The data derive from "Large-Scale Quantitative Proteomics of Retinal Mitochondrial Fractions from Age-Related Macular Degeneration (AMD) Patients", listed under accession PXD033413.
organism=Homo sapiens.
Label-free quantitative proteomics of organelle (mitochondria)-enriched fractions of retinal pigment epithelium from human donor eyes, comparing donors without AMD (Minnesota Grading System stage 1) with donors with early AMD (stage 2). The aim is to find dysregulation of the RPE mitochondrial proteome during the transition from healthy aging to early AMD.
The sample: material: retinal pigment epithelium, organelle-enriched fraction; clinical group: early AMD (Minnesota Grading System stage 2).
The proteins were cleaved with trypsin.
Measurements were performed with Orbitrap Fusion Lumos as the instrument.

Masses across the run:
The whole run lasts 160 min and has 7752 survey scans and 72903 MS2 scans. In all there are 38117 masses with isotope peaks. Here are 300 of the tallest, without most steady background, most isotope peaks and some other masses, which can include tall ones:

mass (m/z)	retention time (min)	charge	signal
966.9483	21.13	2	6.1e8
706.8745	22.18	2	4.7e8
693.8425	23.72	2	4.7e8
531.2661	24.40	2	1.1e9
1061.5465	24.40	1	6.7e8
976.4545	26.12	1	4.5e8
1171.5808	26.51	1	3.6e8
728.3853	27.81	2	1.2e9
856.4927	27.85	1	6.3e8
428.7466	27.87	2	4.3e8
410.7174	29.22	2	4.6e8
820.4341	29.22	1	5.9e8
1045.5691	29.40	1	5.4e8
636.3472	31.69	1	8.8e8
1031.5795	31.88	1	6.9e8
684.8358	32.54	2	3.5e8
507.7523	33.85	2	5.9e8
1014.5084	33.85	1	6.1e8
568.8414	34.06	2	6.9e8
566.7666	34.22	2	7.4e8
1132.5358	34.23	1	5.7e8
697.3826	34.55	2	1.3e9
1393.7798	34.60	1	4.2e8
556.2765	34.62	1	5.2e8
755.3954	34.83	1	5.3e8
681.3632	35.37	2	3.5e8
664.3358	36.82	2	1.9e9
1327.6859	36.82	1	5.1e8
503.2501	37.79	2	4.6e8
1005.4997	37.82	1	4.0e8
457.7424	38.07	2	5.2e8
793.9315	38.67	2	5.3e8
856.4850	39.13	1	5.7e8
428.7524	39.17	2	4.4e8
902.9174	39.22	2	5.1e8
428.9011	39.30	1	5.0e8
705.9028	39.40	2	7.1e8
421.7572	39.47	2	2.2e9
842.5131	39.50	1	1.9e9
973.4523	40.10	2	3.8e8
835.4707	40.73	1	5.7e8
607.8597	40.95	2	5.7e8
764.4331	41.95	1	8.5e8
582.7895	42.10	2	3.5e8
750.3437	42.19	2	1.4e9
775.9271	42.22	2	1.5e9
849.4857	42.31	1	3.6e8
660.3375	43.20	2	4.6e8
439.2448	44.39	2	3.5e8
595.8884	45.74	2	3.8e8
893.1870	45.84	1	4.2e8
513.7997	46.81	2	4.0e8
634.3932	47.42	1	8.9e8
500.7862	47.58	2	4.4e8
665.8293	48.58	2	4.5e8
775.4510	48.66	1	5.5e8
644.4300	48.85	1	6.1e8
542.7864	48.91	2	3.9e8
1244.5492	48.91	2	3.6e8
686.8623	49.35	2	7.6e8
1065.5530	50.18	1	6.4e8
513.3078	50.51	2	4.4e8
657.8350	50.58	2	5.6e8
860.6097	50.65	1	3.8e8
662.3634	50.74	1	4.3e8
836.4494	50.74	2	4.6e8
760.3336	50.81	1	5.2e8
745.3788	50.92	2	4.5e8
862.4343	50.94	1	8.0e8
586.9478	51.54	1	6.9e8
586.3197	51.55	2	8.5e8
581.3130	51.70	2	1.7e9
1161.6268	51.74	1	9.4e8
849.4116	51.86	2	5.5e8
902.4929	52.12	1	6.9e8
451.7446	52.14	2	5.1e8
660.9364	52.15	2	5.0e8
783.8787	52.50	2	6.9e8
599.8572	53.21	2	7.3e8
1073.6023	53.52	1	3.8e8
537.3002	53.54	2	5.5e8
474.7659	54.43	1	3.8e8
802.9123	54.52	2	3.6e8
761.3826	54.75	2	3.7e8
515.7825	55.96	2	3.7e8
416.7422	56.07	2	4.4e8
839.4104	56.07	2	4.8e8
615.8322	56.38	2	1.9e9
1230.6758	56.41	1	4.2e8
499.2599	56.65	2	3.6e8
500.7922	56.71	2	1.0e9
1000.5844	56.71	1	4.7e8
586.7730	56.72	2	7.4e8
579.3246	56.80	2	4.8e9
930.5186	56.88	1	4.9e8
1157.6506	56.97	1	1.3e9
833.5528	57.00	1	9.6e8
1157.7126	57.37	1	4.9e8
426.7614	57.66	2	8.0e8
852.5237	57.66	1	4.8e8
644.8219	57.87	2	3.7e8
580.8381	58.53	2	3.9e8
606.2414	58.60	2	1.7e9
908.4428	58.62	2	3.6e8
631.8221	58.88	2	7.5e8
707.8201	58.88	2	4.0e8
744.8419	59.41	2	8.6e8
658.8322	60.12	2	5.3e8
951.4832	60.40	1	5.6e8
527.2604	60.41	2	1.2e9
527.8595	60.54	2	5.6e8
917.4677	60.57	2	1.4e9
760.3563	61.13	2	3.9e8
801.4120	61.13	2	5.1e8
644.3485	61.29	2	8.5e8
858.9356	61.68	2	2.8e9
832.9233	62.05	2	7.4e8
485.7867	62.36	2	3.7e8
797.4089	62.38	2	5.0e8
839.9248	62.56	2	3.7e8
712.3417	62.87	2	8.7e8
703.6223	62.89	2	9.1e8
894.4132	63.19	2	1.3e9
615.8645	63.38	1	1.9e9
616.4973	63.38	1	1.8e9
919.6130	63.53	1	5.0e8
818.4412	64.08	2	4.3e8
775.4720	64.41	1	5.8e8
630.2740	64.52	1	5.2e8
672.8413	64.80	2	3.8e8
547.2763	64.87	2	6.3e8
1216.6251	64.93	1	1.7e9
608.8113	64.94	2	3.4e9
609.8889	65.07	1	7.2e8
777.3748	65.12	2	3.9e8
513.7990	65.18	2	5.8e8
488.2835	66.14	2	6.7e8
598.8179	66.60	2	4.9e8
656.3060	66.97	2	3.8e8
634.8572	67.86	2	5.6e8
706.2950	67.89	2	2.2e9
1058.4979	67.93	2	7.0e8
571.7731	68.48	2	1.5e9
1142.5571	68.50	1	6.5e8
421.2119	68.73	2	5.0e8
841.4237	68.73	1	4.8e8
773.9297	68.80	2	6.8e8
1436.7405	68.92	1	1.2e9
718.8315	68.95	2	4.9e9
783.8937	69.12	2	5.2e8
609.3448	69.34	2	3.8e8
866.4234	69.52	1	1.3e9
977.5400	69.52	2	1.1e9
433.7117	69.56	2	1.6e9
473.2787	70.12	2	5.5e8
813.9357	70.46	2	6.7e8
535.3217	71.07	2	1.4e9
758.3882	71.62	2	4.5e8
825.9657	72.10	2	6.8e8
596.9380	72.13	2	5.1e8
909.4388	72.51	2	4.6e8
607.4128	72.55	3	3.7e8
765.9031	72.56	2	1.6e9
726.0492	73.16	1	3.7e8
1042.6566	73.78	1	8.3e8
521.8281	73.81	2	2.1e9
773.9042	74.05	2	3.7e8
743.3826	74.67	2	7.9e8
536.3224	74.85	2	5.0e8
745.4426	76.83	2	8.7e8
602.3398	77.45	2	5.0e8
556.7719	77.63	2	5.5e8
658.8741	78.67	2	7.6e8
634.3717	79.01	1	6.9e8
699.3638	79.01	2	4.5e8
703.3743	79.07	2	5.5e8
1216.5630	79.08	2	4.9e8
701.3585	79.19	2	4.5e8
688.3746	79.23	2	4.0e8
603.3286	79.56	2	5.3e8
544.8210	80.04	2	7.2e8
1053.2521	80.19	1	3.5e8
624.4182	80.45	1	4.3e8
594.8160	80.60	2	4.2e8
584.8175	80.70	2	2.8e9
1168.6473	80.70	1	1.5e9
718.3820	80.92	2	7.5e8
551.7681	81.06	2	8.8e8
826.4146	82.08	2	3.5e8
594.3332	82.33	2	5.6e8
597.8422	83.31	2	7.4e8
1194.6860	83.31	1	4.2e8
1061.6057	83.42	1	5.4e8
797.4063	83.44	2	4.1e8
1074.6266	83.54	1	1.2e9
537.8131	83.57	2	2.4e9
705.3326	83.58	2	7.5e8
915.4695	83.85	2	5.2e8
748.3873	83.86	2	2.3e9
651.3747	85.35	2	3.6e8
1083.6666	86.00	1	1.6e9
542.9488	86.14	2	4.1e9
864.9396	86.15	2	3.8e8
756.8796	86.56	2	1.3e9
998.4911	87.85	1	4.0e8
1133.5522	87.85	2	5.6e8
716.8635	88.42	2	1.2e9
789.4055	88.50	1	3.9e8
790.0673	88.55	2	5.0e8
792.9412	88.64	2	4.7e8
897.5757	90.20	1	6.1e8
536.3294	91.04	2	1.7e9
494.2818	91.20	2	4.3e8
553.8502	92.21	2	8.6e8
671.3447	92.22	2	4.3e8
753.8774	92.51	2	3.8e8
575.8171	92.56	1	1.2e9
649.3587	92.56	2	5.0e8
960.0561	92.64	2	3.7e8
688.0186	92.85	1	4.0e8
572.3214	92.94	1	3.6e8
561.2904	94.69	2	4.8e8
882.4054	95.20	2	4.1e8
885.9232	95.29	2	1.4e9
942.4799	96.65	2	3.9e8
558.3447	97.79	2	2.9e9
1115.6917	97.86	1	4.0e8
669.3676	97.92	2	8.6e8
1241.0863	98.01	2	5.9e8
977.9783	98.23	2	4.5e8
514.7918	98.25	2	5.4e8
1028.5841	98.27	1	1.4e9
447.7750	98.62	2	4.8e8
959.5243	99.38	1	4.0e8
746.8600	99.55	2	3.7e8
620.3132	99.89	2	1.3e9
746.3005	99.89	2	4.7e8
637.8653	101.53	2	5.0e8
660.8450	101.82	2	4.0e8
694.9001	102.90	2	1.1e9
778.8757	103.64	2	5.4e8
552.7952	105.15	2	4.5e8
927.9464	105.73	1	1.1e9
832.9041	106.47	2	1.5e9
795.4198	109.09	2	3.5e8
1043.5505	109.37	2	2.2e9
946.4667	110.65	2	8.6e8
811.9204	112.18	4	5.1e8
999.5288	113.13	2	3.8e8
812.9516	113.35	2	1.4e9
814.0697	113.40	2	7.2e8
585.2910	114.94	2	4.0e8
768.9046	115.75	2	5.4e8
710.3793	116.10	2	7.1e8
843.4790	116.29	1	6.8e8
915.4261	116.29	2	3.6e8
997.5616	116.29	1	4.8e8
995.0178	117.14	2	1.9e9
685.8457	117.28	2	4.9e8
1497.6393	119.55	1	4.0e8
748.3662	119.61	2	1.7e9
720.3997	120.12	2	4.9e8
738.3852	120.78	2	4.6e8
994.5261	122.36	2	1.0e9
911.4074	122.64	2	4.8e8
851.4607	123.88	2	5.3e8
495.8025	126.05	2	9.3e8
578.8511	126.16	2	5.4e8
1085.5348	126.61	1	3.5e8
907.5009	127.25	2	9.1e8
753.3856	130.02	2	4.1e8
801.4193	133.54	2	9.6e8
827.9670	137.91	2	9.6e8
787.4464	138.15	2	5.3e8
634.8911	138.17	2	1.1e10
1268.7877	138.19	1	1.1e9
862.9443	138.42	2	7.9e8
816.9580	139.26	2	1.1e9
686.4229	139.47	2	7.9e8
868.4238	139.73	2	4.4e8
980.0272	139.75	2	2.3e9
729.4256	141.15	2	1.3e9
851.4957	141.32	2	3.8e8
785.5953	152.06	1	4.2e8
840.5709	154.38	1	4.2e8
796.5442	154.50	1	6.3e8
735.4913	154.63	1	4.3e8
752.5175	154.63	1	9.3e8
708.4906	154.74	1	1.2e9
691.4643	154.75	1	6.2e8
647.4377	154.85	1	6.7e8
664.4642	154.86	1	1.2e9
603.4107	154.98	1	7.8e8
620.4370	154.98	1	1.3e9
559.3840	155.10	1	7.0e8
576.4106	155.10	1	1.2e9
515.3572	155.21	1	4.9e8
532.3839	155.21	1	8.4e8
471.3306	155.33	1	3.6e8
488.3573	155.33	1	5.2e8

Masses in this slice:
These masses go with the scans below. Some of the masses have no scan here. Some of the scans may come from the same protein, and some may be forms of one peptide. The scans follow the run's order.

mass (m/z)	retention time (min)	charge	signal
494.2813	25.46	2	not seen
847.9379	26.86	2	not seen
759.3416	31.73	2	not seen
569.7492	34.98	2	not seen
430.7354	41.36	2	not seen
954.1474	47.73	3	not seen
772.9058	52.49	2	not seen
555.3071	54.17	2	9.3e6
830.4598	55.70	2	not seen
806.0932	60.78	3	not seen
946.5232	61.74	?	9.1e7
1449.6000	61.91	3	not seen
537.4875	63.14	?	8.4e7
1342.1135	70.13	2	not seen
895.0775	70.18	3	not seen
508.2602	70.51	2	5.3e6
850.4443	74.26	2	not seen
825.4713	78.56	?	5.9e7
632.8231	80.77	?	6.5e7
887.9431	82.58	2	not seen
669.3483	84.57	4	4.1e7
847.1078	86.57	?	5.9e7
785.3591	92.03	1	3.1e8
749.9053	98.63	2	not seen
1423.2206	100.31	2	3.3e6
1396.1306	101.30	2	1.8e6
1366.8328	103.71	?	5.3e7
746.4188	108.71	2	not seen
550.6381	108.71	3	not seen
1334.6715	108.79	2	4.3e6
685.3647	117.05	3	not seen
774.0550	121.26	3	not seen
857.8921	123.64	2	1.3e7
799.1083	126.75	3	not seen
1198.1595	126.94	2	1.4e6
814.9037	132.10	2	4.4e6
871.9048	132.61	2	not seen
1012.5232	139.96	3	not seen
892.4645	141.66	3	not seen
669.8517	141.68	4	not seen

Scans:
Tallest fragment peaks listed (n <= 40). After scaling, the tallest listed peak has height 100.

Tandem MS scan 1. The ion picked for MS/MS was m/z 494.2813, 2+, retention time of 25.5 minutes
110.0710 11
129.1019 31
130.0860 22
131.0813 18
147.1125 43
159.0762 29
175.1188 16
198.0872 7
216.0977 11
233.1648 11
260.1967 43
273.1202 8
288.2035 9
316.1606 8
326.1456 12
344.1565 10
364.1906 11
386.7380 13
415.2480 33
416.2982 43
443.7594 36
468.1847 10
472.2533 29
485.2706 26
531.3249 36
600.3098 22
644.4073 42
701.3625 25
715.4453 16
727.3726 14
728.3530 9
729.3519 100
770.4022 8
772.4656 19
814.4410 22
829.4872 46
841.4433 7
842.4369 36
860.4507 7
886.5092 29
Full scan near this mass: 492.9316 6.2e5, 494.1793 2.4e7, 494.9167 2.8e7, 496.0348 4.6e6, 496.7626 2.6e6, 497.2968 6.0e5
Peak identities: y1-H2O 129.10; y1-NH3 130.09; a2 131.08; y1 147.11; b2 159.08; b3-H2O 198.09; b3 216.10; b4 273.12; a5 316.16; b5-H2O 326.15; b5 344.16; y7^2 386.74; y8^2 415.25; y3 416.30; y9^2 443.76; y4 531.32; y5 644.41; y6 715.45; y7 772.47; y8 829.49; y9 886.51
Putative peptide: TGGGALDLRK [99%]

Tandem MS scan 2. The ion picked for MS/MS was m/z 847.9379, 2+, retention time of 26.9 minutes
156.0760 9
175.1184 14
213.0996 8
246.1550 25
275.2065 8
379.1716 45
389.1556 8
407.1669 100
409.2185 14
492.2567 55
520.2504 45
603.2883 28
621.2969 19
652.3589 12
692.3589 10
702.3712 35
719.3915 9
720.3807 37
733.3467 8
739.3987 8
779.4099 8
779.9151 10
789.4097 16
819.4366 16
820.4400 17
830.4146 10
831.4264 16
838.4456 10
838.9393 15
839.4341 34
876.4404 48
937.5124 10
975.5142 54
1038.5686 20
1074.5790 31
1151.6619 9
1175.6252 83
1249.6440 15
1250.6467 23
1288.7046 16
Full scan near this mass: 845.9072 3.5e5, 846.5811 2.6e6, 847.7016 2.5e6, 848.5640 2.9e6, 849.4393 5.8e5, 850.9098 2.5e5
Peak identities: y1 175.12; b5 603.29; b6 702.37; y5 720.38; y13^2 779.41; y13^2 iso1 779.92; b7 789.41; y6 819.44; prec-H2O^2 838.94; prec-NH3^2 839.43; b8 876.44; b9 975.51; y9-H2O 1074.58
Putative peptide: HTRPQ[Ammonia-loss]VSSVRLM[Oxidation]ER [45%]

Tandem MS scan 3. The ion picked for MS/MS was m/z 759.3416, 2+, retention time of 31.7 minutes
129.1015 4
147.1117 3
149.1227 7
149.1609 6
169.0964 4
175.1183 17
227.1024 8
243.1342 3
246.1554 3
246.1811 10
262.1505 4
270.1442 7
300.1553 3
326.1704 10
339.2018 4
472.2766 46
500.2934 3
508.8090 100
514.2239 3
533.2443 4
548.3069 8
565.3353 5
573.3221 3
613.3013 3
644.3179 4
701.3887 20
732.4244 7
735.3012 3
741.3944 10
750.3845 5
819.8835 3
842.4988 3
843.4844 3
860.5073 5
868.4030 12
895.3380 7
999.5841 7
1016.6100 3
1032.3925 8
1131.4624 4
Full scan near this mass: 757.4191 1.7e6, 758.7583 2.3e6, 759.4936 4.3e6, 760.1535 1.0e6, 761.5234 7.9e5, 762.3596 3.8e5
Peak identities: y1 175.12; b3-H2O 270.14; y4 533.24; y6 735.30; y7 895.34; y8 1032.39; y9 1131.46
Putative peptide: TSVVVHC[Carbamidomethyl]SDGWDR [90%]

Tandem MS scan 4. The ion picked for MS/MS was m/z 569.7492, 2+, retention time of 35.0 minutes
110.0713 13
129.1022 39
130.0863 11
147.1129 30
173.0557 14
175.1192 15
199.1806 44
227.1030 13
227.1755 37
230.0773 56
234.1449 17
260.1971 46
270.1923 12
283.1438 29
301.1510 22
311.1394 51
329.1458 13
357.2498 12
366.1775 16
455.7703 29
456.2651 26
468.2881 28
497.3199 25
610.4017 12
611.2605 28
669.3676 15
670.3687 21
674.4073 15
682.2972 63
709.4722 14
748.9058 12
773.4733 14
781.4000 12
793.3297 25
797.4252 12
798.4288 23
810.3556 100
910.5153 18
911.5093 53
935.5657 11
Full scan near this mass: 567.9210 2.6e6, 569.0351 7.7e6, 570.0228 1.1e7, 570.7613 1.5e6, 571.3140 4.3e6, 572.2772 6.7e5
Peak identities: b2 173.06; y1 175.12; b3 230.08; a4 301.15; b4 329.15; y4 611.26; y5 682.30; y6-NH3 793.33; y6 810.36
Putative peptide: DGGVQAC[Carbamidomethyl]FER [99%]

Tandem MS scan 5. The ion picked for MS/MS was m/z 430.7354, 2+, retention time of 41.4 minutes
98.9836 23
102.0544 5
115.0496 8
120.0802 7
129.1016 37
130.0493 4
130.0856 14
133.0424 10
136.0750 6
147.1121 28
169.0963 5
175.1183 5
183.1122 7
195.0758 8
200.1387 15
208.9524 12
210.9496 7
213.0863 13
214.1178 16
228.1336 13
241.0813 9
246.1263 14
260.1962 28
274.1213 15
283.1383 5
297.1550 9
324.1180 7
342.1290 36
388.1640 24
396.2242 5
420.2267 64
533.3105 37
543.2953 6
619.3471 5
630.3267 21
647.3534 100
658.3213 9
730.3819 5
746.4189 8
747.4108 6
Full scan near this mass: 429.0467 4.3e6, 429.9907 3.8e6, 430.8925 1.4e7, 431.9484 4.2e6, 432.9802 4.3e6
Peak identities: b2 115.05; y1-H2O 129.10; y1-NH3 130.09; immonium C(cam) 133.04; y1 147.11; int NI-CO 200.14; b3 214.12; int NI 228.13; int IC[Carbamidomethyl]-CO 246.13; y2 260.20; int IC[Carbamidomethyl] 274.12; int NIC[Carbamidomethyl] 388.16; y3 420.23; y4 533.31; y5-NH3 630.33; y5 647.35; y6 746.42
Putative peptide: GGVNIC[Carbamidomethyl]LK [99%]

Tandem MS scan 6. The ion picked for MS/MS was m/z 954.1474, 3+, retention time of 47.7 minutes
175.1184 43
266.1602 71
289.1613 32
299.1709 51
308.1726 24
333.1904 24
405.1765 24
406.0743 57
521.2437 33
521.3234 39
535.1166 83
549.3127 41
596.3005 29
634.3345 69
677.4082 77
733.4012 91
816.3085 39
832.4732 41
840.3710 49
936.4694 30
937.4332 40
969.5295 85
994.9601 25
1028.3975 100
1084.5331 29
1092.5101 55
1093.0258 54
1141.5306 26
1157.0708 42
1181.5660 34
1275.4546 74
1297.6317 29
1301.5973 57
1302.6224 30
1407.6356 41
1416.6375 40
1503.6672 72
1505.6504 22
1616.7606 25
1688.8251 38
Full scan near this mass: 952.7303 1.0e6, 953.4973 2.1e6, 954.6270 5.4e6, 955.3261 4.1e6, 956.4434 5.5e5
Peak identities: y1 175.12; int HK 266.16; b3 299.17; int GLH 308.17; y4 521.24; b5 549.31; y5 634.33; b6 677.41; y6 733.40; y7 832.47; y8 969.53; y19^2 1092.51; y11 1301.60; y12 1416.64; y13 1503.67; y14 1616.76
Putative peptide: LQGLHKPVYHALSDC[Carbamidomethyl]GDHVVIMNTR [98%]

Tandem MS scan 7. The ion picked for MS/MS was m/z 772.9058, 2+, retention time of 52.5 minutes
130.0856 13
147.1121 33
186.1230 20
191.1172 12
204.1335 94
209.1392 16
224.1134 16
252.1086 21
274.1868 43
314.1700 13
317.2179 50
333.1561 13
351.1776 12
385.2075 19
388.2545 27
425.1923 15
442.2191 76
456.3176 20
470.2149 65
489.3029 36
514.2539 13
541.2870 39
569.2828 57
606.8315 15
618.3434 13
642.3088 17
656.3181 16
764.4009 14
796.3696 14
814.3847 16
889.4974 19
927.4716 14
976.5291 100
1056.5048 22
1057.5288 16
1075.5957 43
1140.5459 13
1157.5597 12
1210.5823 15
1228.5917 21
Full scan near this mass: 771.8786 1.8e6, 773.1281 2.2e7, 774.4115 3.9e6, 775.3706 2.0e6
Peak identities: y1-NH3 130.09; y1 147.11; y2-H2O 186.12; a2 191.12; y2 204.13; int NH-CO 224.11; int NH 252.11; y3 317.22; b3 333.16; int NHV 351.18; y4 388.25; a4 442.22; b4 470.21; y5 489.30; a5 541.29; b5 569.28; y12^2 606.83; y6 618.34; b6 656.32; prec-NH3^2 764.40; b8-H2O 796.37; b8 814.38; y9 889.50; b9 927.47; y10 976.53; b10 1056.50; y11 1075.60; b11 1157.56; b12-H2O 1210.58; b12 1228.59
Putative peptide: FANHVSGTLETALGK [99%]

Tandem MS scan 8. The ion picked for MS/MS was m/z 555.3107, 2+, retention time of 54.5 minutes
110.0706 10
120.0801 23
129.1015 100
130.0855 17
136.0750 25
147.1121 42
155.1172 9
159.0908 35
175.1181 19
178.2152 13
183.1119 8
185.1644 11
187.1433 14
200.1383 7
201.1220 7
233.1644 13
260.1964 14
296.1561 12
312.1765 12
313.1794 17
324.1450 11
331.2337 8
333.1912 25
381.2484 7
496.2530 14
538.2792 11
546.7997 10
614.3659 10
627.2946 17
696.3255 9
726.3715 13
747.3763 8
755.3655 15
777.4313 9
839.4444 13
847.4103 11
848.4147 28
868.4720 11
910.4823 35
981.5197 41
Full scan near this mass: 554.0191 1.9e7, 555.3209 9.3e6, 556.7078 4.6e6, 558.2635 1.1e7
Peak identities: y1-H2O 129.10; y1-NH3 130.09; immonium Y 136.08; y1 147.11; immonium W 159.09; b2-NH3 183.11; b2 200.14; b5-H2O^2 233.16; y2 333.19; y3 496.25; prec-NH3^2 546.80; b6 614.37; y4 627.29; b7 777.43; y6 839.44; y7 910.48; y8 981.52
Putative peptide: KAALVMYWK [99%]

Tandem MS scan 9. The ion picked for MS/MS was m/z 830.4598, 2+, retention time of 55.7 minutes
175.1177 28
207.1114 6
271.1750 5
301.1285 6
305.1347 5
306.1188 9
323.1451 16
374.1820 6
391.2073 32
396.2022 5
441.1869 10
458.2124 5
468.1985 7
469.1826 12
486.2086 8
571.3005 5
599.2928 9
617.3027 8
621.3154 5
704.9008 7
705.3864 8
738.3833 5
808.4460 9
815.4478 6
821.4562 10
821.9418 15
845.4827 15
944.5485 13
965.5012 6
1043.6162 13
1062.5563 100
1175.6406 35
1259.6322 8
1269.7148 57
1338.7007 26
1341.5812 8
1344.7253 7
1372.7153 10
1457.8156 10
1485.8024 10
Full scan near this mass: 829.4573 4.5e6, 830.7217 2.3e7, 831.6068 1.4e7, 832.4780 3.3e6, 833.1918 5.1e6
Peak identities: y1 175.12; a2 207.11; y2-NH3 271.18; b3-NH3 374.18; b3 391.21; b5-H2O 599.29; b5 617.30; b12-H2O^2 621.32; y13-NH3^2 704.90; prec-H2O^2 821.46; prec-NH3^2 821.94; y8 845.48; y9 944.55; y10 1043.62; b12 1259.63; y12 1269.71; a13 1344.73; b13 1372.72; b14 1485.80
Putative peptide: YARPEVVGQTSALLR [99%]

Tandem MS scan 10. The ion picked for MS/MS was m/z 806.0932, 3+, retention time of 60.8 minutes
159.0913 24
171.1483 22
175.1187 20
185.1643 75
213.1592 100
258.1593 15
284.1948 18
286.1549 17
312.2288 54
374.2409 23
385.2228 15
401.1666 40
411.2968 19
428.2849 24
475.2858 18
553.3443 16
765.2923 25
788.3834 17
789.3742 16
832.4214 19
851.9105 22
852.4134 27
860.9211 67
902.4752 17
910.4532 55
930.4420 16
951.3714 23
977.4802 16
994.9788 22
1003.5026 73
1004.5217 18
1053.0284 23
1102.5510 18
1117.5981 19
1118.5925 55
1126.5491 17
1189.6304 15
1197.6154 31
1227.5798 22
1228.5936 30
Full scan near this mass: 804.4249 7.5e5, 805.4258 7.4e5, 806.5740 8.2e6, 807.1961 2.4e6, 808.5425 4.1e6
Peak identities: immonium W 159.09; a2 185.16; b2 213.16; int VW-CO 258.16; int VW 286.15; b3 312.23; y4 374.24; int VVW 385.22; b4 411.30; y5 475.29; y16^2 832.42; y17-H2O^2 851.91; y17-NH3^2 852.41; y17^2 860.92; y18^2 910.45; y19-NH3^2 994.98; y19^2 1003.50; y20^2 1053.03; y21^2 1102.55; y12 1197.62
Putative peptide: IVVVWVGTNNHGHTAEQVTGGIK [90%]

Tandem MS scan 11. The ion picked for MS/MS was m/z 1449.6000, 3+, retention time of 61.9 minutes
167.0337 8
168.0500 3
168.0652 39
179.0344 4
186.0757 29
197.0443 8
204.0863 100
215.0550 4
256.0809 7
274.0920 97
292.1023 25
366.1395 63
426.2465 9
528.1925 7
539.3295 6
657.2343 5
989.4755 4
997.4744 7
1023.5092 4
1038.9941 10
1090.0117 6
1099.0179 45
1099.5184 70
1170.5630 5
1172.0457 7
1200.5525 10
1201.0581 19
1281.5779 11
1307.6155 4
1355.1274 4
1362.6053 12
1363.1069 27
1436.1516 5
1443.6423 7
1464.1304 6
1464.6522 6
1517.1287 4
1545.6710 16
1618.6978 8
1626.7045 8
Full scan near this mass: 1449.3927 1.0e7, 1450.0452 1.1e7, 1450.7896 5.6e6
Peak identities: HexNAc-2H2O 168.07; HexNAc-H2O 186.08; HexNAc 204.09; NeuAc-H2O 274.09; NeuAc 292.10; HexHexNAc 366.14; y4 426.25; Hex2HexNAc 528.19; y5 539.33; HexHexNAcNeuAc 657.23; Y0^2 997.47; y9 1023.51; Y1^2 1099.02; Y1^2 iso1 1099.52; y10 1170.56; Y1+Fuc^2 1172.05; Y2^2 1200.55; Y2^2 iso1 1201.06; Y3^2 1281.58; y11 1307.62; Y4^2 1362.61; Y4^2 iso1 1363.11; Y5^2 1443.64
Putative peptide: TN[Glycan:HexNAc4Hex5Fuc1NeuAc2]ITQEHFSHMELPGPR with an M+2 precursor [90%]

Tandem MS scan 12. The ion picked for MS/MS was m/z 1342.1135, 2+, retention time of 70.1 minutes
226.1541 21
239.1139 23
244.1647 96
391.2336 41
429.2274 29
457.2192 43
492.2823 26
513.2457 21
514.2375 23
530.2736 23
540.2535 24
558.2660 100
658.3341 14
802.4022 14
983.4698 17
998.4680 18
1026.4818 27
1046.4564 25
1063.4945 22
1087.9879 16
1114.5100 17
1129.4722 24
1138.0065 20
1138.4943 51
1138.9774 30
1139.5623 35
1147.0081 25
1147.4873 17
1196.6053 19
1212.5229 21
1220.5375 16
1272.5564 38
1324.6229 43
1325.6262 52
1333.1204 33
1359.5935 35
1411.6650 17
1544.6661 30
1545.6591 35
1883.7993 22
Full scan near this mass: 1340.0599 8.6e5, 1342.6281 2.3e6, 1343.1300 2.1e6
Peak identities: y2-H2O 226.15; int HT 239.11; y2 244.16; y3 391.23; a4 429.23; b4 457.22; y4 492.28; a5 530.27; b5-H2O 540.25; b5 558.27; b7 802.40; b9 1026.48; y9 1046.46; y19^2 1063.49; b21-H2O^2 1138.01; b21-NH3^2 1138.49; b10 1139.56; b21^2 1147.01; b11 1196.61; b22^2 1220.54; y11 1272.56; b12 1324.62; b12 iso1 1325.63; prec-H2O^2 1333.12; y12 1359.59; b13 1411.67; y14 1544.67; y14 iso1 1545.66
Putative peptide: ATFHTPFSHLGQSPEGC[Carbamidomethyl]SSYTFPK [99%]

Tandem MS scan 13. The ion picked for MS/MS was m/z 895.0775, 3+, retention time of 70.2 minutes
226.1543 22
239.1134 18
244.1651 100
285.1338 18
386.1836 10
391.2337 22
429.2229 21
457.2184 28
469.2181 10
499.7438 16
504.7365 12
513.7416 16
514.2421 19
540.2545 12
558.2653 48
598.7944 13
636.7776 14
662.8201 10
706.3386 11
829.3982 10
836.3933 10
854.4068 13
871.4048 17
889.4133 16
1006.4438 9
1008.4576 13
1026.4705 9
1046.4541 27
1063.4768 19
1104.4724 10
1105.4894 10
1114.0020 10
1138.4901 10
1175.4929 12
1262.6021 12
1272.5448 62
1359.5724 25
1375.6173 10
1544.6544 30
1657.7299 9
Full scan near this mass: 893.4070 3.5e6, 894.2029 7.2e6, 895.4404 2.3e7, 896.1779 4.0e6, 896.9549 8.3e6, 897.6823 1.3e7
Same neutral mass as scan 12, in a different charge state and at about the same time. Recurring here: scan 12's b9, y2, y3, y9, y11, y12, y14 and y19^2.
Peak identities: y2-H2O 226.15; int HT 239.11; y2 244.17; int FH 285.13; y3 391.23; a4 429.22; b4 457.22; int PFSH 469.22; b9-H2O^2 504.74; b9^2 513.74; b9^2 iso1 514.24; b5-H2O 540.25; b5 558.27; b11^2 598.79; y11^2 636.78; b12^2 662.82; b13^2 706.34; y7 829.40; b8-H2O 871.40; b8 889.41; b19-NH3^2 1006.44; b9-H2O 1008.46; b9 1026.47; y9 1046.45; y19^2 1063.48; y20-NH3^2 1105.49; y20^2 1114.00; b21-NH3^2 1138.49; y10 1175.49; y11 1272.54; y12 1359.57; y14 1544.65; y15 1657.73
Putative peptide: ATFHTPFSHLGQSPEGC[Carbamidomethyl]SSYTFPK [99%]

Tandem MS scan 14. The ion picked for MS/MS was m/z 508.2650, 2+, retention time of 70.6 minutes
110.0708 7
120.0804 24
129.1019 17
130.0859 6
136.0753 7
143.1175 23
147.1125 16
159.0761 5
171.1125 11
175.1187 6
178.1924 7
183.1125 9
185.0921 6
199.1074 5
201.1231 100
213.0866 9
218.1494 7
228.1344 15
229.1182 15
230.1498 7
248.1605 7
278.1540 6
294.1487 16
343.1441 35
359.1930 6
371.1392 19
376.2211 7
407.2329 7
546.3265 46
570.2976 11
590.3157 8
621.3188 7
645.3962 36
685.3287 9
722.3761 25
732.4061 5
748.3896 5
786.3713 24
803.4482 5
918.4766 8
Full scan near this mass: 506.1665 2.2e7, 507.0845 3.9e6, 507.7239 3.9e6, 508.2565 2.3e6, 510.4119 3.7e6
Peak identities: y1-H2O 129.10; y1-NH3 130.09; y1 147.11; int GGI 228.13; y2-H2O 230.15; y2 248.16; a4 343.14; y3-NH3 359.19; b4 371.14; y3 376.22; y5 546.33; y6 645.40
Putative peptide: C[Pyro-carbamidomethyl]GGIVGIQTK [70%]

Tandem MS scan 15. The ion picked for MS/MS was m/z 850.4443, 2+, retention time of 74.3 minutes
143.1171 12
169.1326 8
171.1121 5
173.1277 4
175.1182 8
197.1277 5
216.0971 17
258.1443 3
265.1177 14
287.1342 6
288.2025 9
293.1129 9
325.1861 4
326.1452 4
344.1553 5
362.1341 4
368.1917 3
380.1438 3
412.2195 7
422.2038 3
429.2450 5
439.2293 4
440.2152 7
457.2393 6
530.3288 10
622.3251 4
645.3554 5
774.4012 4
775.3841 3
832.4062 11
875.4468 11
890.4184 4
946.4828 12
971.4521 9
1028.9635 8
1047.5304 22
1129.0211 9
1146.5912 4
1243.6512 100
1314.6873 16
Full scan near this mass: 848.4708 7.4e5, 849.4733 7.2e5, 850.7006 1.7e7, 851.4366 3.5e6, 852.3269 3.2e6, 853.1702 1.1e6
Peak identities: a2 143.12; int PV-CO 169.13; b2 171.11; y1 175.12; int PV 197.13; int SQ 216.10; b3 258.14; int SQA 287.13; y2 288.20; b4-H2O 368.19; a5 429.25; b5-H2O 439.23; b5-NH3 440.22; b5 457.24; y4 530.33; y11^2 622.33; y5 645.36; y6 774.40; y7 875.45; y8 946.48; y9 1047.53; y10 1146.59; y11 1243.65; y12 1314.69
Putative peptide: GISQAPVTATEDLEIR [99%]

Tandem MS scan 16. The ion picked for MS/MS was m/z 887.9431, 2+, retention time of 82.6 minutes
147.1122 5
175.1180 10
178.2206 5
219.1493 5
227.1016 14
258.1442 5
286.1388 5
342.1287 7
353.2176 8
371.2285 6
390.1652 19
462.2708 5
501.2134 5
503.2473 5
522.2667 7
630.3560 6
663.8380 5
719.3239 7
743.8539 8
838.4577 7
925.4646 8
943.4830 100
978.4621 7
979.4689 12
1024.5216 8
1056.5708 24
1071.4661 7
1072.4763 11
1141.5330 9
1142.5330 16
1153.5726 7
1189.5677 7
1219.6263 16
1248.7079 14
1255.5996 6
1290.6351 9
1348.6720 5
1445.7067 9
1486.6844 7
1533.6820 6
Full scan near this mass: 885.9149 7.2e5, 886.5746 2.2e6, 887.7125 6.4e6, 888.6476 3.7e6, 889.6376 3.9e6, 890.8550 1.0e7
Peak identities: y1 175.12; int PE 227.10; int DPE 342.13; int PEY 390.17; int PEYL 503.25; y5 630.36; b6 719.32; y8-H2O 925.46; y8 943.48; y9 1056.57; y10 1219.63; y11 1348.67
Putative peptide: ITDPEYLPSEQDVLR [99%]
Further peaks fit a co-eluting peptide: GISLLHEVDTQYSALK, 2+, precursor 887.47. Ions: y1 147.11; b3 258.14; b4 371.23; y10 1153.57; y11 1290.64

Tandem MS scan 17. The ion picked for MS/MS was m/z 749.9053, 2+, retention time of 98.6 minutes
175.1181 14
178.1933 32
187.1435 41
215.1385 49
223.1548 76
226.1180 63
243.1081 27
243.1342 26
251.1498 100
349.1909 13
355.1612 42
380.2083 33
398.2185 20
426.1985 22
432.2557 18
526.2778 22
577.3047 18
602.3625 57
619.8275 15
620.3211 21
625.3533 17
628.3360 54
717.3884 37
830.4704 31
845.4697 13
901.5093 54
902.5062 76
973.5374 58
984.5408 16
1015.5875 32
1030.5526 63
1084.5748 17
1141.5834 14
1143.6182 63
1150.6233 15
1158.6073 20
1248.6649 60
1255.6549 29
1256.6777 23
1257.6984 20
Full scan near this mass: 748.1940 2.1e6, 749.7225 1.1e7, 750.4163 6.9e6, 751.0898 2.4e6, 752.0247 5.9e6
Peak identities: a2 223.15; b2 251.15; y3 349.19; b3-H2O 380.21; b3 398.22; b4 526.28; y5 577.30; int PSLVLD 625.35; y9 973.54; y10-NH3 1084.57; b10 1150.62; y11 1248.66
Putative peptide: HLFQPSLVLDMAK [85%]; or ELPQEALDGLGSLR with an M+1 precursor [5%]
The evidence is split between these peptides.

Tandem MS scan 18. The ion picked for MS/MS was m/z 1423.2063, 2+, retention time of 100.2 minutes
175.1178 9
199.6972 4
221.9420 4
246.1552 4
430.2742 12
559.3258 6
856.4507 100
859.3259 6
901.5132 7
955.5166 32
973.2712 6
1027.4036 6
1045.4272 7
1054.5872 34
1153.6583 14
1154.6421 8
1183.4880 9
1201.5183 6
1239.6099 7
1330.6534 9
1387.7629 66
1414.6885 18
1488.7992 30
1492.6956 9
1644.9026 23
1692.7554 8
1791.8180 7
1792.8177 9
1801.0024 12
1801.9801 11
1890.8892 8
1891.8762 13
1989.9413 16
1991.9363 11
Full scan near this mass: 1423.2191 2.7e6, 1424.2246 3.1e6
Peak identities: no ion series assigned
Putative peptide: no reliable match

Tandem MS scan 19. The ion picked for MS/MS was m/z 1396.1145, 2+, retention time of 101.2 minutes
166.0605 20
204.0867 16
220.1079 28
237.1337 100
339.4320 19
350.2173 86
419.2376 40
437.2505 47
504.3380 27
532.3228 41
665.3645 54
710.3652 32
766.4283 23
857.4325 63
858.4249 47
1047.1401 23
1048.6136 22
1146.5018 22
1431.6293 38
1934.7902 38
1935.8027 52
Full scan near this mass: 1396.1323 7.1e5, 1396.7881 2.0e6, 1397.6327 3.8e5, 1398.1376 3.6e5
Peak identities: b2 237.13; b3 350.22; b4-H2O 419.24; b4 437.25; b5-H2O 532.32; y6 665.36; b6 710.37; b7 857.43; y17 1934.79; y17 iso1 1935.80
Putative peptide: VHLSIC[Carbamidomethyl]FPEYDGNNSYDDAGNYIK [90%]

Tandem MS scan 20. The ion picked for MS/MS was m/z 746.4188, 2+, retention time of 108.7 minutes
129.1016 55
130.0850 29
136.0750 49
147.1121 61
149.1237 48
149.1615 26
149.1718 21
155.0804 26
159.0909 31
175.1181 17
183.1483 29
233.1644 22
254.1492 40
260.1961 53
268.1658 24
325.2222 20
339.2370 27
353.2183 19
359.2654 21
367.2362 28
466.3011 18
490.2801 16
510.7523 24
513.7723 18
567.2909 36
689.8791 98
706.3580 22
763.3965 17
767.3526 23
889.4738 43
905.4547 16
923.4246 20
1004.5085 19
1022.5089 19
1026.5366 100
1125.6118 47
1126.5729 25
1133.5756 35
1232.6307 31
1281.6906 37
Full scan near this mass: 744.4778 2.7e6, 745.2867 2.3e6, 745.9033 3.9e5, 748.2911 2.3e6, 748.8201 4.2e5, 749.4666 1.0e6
Peak identities: y1-H2O 129.10; y1-NH3 130.09; y1 147.11; int PG 155.08; a2 183.15; int PGV 254.15; y2 260.20; b3 268.17; a4 339.24; int PGVV 353.22; y3 359.27; b4 367.24; b5 466.30; y8^2 513.77; b10^2 567.29; y12^2 689.88; b7 763.40; y7 889.47; y8 1026.54; y9 1125.61; b10 1133.58; b11 1232.63; y11 1281.69
Putative peptide: LPGVVHC[Carbamidomethyl]LQEVLK [99%]

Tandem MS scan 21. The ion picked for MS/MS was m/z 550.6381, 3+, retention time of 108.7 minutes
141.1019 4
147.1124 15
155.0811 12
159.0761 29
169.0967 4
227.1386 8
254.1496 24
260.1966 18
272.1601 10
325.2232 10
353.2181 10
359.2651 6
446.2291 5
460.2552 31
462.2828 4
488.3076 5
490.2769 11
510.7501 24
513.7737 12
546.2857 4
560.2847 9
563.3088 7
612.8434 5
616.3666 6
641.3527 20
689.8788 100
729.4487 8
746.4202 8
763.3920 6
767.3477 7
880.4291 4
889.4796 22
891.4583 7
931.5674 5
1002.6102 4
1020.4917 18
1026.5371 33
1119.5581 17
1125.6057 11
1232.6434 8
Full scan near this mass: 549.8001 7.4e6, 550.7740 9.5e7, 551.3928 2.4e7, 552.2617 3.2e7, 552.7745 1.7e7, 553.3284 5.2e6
Relative to scan 20, the neutral mass is about 158.07 Da heavier. Recurring here: scan 20's y1, y2, y3, y7, y8, y8^2, y9 and y12^2.
Peak identities: y1 147.11; int PG 155.08; b2 159.08; b3-H2O 254.15; y2 260.20; b3 272.16; int PGVV 353.22; y3 359.27; y12^3 460.26; y4 488.31; int PGVVH 490.28; y8^2 513.77; y9^2 563.31; y10^2 612.84; y5 616.37; y11^2 641.35; y12^2 689.88; y6 729.45; y13^2 746.42; y7 889.48; y8 1026.54; y9 1125.61
Putative peptide: SALPGVVHC[Carbamidomethyl]LQEVLK [99%]

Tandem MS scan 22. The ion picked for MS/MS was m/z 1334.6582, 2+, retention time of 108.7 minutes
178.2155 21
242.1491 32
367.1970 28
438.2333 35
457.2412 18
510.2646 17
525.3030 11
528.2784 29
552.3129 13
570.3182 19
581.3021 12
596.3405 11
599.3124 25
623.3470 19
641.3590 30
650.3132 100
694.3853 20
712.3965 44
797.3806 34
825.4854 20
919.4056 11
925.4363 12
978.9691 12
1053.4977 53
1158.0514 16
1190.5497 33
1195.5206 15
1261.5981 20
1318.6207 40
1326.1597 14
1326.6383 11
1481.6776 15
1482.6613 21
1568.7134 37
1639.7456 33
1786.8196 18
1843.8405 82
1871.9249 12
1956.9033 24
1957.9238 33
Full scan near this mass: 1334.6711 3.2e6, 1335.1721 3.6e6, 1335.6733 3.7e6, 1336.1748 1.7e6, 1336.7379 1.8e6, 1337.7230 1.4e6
Peak identities: b3 242.15; y3 367.20; y4 438.23; b7-H2O 552.31; b7 570.32; b8-H2O 623.35; b8 641.36; y6 650.31; b9-H2O 694.39; b9 712.40; y7 797.38; b10 825.49; y8 925.44; y19^2 978.97; y10 1053.50; y11 1190.55; y12 1261.60; y13 1318.62; prec-NH3^2 1326.16; y14 1481.68; y15 1568.71; y16 1639.75; y17 1786.82; y18 1843.84; b21 1871.92; y19 1956.90
Putative peptide: LGALSGAAALGFASYGAHGAQFPDAYGK [99%]

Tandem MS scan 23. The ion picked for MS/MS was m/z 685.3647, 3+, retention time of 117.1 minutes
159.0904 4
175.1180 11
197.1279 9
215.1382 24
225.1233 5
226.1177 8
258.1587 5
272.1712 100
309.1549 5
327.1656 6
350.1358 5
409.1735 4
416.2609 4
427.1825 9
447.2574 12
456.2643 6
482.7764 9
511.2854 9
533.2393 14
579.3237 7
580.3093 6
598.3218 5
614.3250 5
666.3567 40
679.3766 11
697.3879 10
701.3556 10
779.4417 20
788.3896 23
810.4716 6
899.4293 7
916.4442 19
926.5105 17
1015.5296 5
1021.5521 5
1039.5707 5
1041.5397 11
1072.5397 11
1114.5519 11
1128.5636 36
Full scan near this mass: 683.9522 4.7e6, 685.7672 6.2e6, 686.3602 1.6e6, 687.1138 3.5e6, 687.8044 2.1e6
Peak identities: y1 175.12; int TL-H2O 197.13; int TL 215.14; b2 226.12; y2 272.17; b3-H2O 309.15; b3 327.17; b5 511.29; b6-H2O 580.31; b6 598.32; y5 614.33; b7 697.39; y6 701.36; y7 788.39; b8 810.47; y8-NH3 899.43; y8 916.44; y9 1015.53; b11-H2O 1021.55; b11 1039.57; y10 1072.54
Putative peptide: PQTLASVLTAGVQSSLNDPR [99%]

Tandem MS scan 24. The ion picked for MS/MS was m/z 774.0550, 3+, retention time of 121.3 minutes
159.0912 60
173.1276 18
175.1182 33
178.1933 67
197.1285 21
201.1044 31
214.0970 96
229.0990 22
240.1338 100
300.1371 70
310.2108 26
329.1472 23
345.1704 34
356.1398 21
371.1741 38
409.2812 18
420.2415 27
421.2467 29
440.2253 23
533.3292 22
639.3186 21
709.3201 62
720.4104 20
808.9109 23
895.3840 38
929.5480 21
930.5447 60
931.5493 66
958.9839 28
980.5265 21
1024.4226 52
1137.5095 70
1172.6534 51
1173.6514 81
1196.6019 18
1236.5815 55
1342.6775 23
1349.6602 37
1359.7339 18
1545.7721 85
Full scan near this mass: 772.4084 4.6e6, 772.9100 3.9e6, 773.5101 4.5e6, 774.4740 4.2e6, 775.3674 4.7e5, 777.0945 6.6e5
Peak identities: y1 175.12; b3-H2O 240.13; int PMA 300.14; int PVL 310.21; int PMAA 371.17; int PVLV 409.28; y5 709.32; y14^2 808.91; y7 895.38; y8 1024.42; y9 1137.51; y10 1236.58; y11 1349.66; y13 1545.77
Putative peptide: GSLFPMAAPVLVIEADHHMER [90%]

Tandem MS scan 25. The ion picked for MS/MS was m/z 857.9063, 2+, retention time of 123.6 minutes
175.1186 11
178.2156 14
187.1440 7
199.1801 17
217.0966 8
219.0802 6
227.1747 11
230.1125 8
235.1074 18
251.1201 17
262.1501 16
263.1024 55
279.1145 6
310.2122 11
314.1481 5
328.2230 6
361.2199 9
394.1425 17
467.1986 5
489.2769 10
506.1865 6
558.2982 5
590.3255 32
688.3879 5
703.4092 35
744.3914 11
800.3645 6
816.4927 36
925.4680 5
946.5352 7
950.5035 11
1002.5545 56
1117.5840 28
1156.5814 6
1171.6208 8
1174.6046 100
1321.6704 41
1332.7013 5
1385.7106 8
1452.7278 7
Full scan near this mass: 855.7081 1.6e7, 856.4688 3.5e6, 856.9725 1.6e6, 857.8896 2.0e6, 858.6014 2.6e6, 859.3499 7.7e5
Peak identities: y1 175.12; int LL-CO 199.18; int LL 227.17; int TQ 230.11; a2 235.11; int MF-CO 251.12; y2 262.15; b2 263.10; int MF 279.11; int LLT-H2O 310.21; int LLT 328.22; y3 361.22; b3 394.14; y4 489.28; y5 590.33; y6 703.41; y7 816.49; y9 1002.55; y10 1117.58; y11 1174.60; y12 1321.67
Putative peptide: FDMFGDGELLTQVSR [99%]

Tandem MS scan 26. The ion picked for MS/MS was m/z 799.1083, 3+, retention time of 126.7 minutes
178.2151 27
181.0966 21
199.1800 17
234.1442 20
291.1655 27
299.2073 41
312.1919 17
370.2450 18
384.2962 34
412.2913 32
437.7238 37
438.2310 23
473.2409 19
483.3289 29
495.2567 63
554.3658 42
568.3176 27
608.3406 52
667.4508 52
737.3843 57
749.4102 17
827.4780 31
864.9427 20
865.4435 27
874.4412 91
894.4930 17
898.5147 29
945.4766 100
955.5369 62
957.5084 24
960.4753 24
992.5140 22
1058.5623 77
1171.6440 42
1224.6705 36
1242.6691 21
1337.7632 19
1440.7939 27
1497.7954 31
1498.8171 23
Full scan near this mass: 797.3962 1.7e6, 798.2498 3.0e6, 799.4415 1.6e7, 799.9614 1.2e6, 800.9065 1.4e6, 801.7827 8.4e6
Peak identities: y2 234.14; y3 291.17; b3 299.21; a4 384.30; b4 412.29; y8^2 437.72; y4 438.23; y9^2 473.24; b5 483.33; y5 495.26; b6 554.37; b12-H2O^2 568.32; y6 608.34; b7 667.45; y7 737.38; y15^2 749.41; b8 827.48; y17^2 864.94; y17^2 iso1 865.44; y8 874.44; b18^2 894.49; b9 898.51; y9 945.48; b10 955.54; y20^2 992.51; y10 1058.56; y11 1171.64; b13 1224.67; y12 1242.67; b14 1337.76; y14 1440.79; y15 1497.80
Putative peptide: KGLIAAIC[Carbamidomethyl]AGPTALLAHEIGFGSK [99%]

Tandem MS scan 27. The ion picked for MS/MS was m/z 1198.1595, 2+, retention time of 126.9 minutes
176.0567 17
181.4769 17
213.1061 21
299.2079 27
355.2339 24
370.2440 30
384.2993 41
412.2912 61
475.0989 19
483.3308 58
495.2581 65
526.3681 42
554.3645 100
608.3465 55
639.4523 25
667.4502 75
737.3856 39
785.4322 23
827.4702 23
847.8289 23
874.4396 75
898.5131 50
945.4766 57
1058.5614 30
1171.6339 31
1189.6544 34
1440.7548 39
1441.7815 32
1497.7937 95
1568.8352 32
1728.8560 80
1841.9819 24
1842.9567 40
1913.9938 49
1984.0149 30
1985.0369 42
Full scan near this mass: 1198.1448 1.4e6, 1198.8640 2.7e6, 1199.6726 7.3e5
Same neutral mass as scan 26, in a different charge state and at about the same time. Recurring here: scan 26's y5, y6, y7, y8, y9, y10, y11 and y15.
Peak identities: b3 299.21; int GLIA 355.23; b4 412.29; b5 483.33; y5 495.26; a6 526.37; b6 554.36; y6 608.35; a7 639.45; b7 667.45; y7 737.39; b8 827.47; y8 874.44; b9 898.51; y9 945.48; y10 1058.56; y11 1171.63; prec-NH3^2 1189.65; y15 1497.79; y16 1568.84; y17 1728.86; y18 1841.98; y20 1984.01
Putative peptide: KGLIAAIC[Carbamidomethyl]AGPTALLAHEIGFGSK [99%]

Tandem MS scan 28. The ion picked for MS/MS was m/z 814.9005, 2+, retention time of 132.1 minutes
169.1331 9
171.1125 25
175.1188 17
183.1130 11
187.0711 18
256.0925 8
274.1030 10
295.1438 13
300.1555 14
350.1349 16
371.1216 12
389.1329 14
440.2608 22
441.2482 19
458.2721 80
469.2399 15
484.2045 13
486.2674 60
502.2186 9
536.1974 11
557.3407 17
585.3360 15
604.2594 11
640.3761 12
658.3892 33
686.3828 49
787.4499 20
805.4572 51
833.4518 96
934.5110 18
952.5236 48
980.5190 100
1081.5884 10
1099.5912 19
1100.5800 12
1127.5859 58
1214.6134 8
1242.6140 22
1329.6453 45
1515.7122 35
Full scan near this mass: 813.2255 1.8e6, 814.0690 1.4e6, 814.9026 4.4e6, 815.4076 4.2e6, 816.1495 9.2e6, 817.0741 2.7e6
Peak identities: b2 171.11; y1 175.12; int GE 187.07; int GES-H2O 256.09; int GES 274.10; int FF 295.14; b3 300.16; int SDF 350.13; int GESD 389.13; y4-NH3 469.24; b5-H2O 484.20; y4 486.27; b5 502.22; y5 585.34; y6 686.38; y7 833.45; y8 980.52; y9 1127.59; y10 1242.61; y11 1329.65; y13 1515.71
Putative peptide: IGESDFFFTVPVS[Formyl]R [60%]; or IGESDFFFT[Formyl]VPVSR [25%]
The site of the modification is ambiguous.

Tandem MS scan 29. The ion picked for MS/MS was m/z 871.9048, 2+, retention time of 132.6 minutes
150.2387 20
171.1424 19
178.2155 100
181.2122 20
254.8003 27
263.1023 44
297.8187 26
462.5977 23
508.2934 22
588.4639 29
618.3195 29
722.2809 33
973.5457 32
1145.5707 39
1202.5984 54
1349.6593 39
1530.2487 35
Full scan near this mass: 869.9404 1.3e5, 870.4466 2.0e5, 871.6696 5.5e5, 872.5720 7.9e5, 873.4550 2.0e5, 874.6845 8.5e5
Peak identities: b2 263.10; y5 618.32; y8 973.55; y10 1145.57; y11 1202.60; y12 1349.66
Putative peptide: FDMFGDGELLTQVS[Formyl]R [25%]; or FDMFGDGELLT[Formyl]QVSR [10%]
The site of the modification is ambiguous.

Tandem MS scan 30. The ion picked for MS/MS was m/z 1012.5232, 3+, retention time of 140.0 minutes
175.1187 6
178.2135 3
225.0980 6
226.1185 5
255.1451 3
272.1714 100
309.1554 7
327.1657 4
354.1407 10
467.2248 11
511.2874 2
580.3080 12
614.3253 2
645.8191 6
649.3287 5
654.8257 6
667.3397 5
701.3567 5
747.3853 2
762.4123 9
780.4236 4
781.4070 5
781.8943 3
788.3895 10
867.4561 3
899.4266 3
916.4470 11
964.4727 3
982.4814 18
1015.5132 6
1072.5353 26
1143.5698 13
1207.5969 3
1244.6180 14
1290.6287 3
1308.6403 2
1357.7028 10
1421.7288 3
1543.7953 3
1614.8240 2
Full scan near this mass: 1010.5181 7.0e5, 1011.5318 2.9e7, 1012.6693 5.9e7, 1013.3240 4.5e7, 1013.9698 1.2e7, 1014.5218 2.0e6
Against scan 23, this peptide measures about 981.48 Da heavier. Recurring here: that scan's y1, y2, y5, y6, y7, y8, y9 and y10. Moved by the same mass: that scan's b2 to 1207.60 (b11 here), b3 to 1308.64 (b12 here).
Peak identities: y1 175.12; b2 225.10; int PQ 226.12; y2-NH3 255.15; y2 272.17; int PQT-H2O 309.16; int PQT 327.17; b3 354.14; b4 467.22; int PQTLA 511.29; b5 580.31; y5 614.33; b12-H2O^2 645.82; b6-H2O 649.33; b12^2 654.83; b6 667.34; y6 701.36; b7-H2O 762.41; b7 780.42; b15-NH3^2 781.89; y7 788.39; b8 867.46; y8-NH3 899.43; y8 916.45; b9-H2O 964.47; b9 982.48; y9 1015.51; y10 1072.54; y11 1143.57; b11 1207.60; y12 1244.62; b12-H2O 1290.63; b12 1308.64; y13 1357.70; b13 1421.73; y15 1543.80
Putative peptide: SHEILSISDPQTLASVLTAGVQSSLNDPR [99%]

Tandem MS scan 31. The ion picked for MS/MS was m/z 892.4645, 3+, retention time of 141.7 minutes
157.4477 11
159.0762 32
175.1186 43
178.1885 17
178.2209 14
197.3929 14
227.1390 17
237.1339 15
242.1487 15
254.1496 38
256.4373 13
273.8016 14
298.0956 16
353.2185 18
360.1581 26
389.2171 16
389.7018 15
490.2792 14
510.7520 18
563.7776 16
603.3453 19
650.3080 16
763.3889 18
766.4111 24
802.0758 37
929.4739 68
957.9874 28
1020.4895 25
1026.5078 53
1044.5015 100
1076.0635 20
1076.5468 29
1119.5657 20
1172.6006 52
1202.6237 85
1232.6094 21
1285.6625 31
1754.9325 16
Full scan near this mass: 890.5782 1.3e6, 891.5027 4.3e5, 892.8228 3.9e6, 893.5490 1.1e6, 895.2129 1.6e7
Against scan 21, this peptide measures about 1025.48 Da heavier. The peaks in common include scan 21's b2. Moved by the same mass, divided by the ion's charge: scan 21's y1 to 1172.60 (y9 here), y2 to 1285.66 (y10 here), y6 to 1754.93 (y14 here), y8^2 to 1026.51 (y16^2 here), y9^2 to 1076.06 (y17^2 here).
Peak identities: b2 159.08; y1 175.12; int VH 237.13; int LQ 242.15; b3-H2O 254.15; int HC[Carbamidomethyl] 298.10; int PGVV 353.22; y3 389.22; int PGVVH 490.28; y5 603.35; int PGVVHC[Carbamidomethyl] 650.31; y6 766.41; y7 929.47; y15^2 957.99; y16^2 1026.51; y8 1044.50; y17^2 1076.06; y9 1172.60; y20^2 1202.62; y10 1285.66; y14 1754.93
Putative peptide: SALPGVVHC[Carbamidomethyl]LQEVLKDYYTLVDR [99%]

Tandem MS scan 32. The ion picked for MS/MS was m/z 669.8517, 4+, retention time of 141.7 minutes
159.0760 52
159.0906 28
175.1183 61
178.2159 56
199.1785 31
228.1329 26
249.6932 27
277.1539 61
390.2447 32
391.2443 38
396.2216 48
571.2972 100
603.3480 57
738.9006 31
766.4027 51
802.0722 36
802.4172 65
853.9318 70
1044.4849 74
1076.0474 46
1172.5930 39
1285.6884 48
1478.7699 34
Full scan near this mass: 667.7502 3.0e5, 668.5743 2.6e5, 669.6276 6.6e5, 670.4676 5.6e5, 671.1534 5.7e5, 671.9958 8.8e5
Peak identities: b2 159.08; y1 175.12; y5 603.35; y6 766.40; y20^3 802.07; y8 1044.48; y17^2 1076.05; y9 1172.59; y10 1285.69
Putative peptide: SALPGVVHC[Carbamidomethyl]LQEVLKDYYTLVDR with an M+1 precursor [90%]

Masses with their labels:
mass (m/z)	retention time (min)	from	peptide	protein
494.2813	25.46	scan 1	TGGGALDLRK	RBP3
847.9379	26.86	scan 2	HTRPQ[Ammonia-loss]VSSVRLM[Oxidation]ER (only a guess)	TK2, if the peptide is right
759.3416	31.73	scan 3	TSVVVHC[Carbamidomethyl]SDGWDR	MTMR1 (or a close relative)
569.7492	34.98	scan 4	DGGVQAC[Carbamidomethyl]FER	GNAT2
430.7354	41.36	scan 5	GGVNIC[Carbamidomethyl]LK	INPP5K
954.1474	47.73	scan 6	LQGLHKPVYHALSDC[Carbamidomethyl]GDHVVIMNTR	MRPL13
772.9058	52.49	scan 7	FANHVSGTLETALGK	GSDME
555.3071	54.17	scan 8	KAALVMYWK	WFS1
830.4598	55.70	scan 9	YARPEVVGQTSALLR	RBP3
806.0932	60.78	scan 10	IVVVWVGTNNHGHTAEQVTGGIK	PAFAH1B3
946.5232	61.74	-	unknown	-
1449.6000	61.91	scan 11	TN[Glycan:HexNAc4Hex5Fuc1NeuAc2]ITQEHFSHMELPGPR with an M+2 precursor	RBP3
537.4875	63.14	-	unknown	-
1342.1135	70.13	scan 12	ATFHTPFSHLGQSPEGC[Carbamidomethyl]SSYTFPK	ECI2
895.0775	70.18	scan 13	ATFHTPFSHLGQSPEGC[Carbamidomethyl]SSYTFPK	ECI2
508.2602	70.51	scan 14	C[Pyro-carbamidomethyl]GGIVGIQTK (uncertain)	GSDME, if the peptide is right
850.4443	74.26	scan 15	GISQAPVTATEDLEIR	ADCK1
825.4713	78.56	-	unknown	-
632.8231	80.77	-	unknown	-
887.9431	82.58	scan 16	ITDPEYLPSEQDVLR	GNAT2
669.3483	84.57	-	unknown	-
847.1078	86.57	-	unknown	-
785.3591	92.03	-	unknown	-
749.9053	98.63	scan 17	HLFQPSLVLDMAK	RBP3
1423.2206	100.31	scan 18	unknown	-
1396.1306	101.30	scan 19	VHLSIC[Carbamidomethyl]FPEYDGNNSYDDAGNYIK	GNAT2
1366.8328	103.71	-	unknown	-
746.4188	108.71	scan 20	LPGVVHC[Carbamidomethyl]LQEVLK	RBP3
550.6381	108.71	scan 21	SALPGVVHC[Carbamidomethyl]LQEVLK	RBP3
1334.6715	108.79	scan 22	LGALSGAAALGFASYGAHGAQFPDAYGK	TMEM256
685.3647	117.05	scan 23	PQTLASVLTAGVQSSLNDPR	RBP3
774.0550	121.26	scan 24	GSLFPMAAPVLVIEADHHMER	TK2
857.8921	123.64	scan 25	FDMFGDGELLTQVSR	RBP3
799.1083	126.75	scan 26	KGLIAAIC[Carbamidomethyl]AGPTALLAHEIGFGSK	PARK7
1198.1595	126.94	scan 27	KGLIAAIC[Carbamidomethyl]AGPTALLAHEIGFGSK	PARK7
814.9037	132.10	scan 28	IGESDFFFTVPVS[Formyl]R (site uncertain)	RBP3
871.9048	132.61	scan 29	FDMFGDGELLTQVS[Formyl]R (only a guess)	RBP3, if the peptide is right
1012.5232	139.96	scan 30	SHEILSISDPQTLASVLTAGVQSSLNDPR	RBP3
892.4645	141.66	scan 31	SALPGVVHC[Carbamidomethyl]LQEVLKDYYTLVDR	RBP3
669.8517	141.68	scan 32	SALPGVVHC[Carbamidomethyl]LQEVLKDYYTLVDR with an M+1 precursor	RBP3

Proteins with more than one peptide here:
- Scans 1, 9, 11, 17, 20, 21, 23, 25, 28, 30, 31 and 32: 11 peptides of Retinol-binding protein 3 (RBP3, P10745). These scans cover residues 21-33, 58-86, 259-268, 271-284, 324-346, 514-530, 651-665 and 1047-1061 of its 1247 residues. Scan 29 may belong here too.
- Scans 4, 16 and 19: 3 peptides of Guanine nucleotide-binding protein G(t) subunit alpha-2 (GNAT2, P19087). These scans cover residues 133-142, 162-176 and 281-304 of its 354 residues.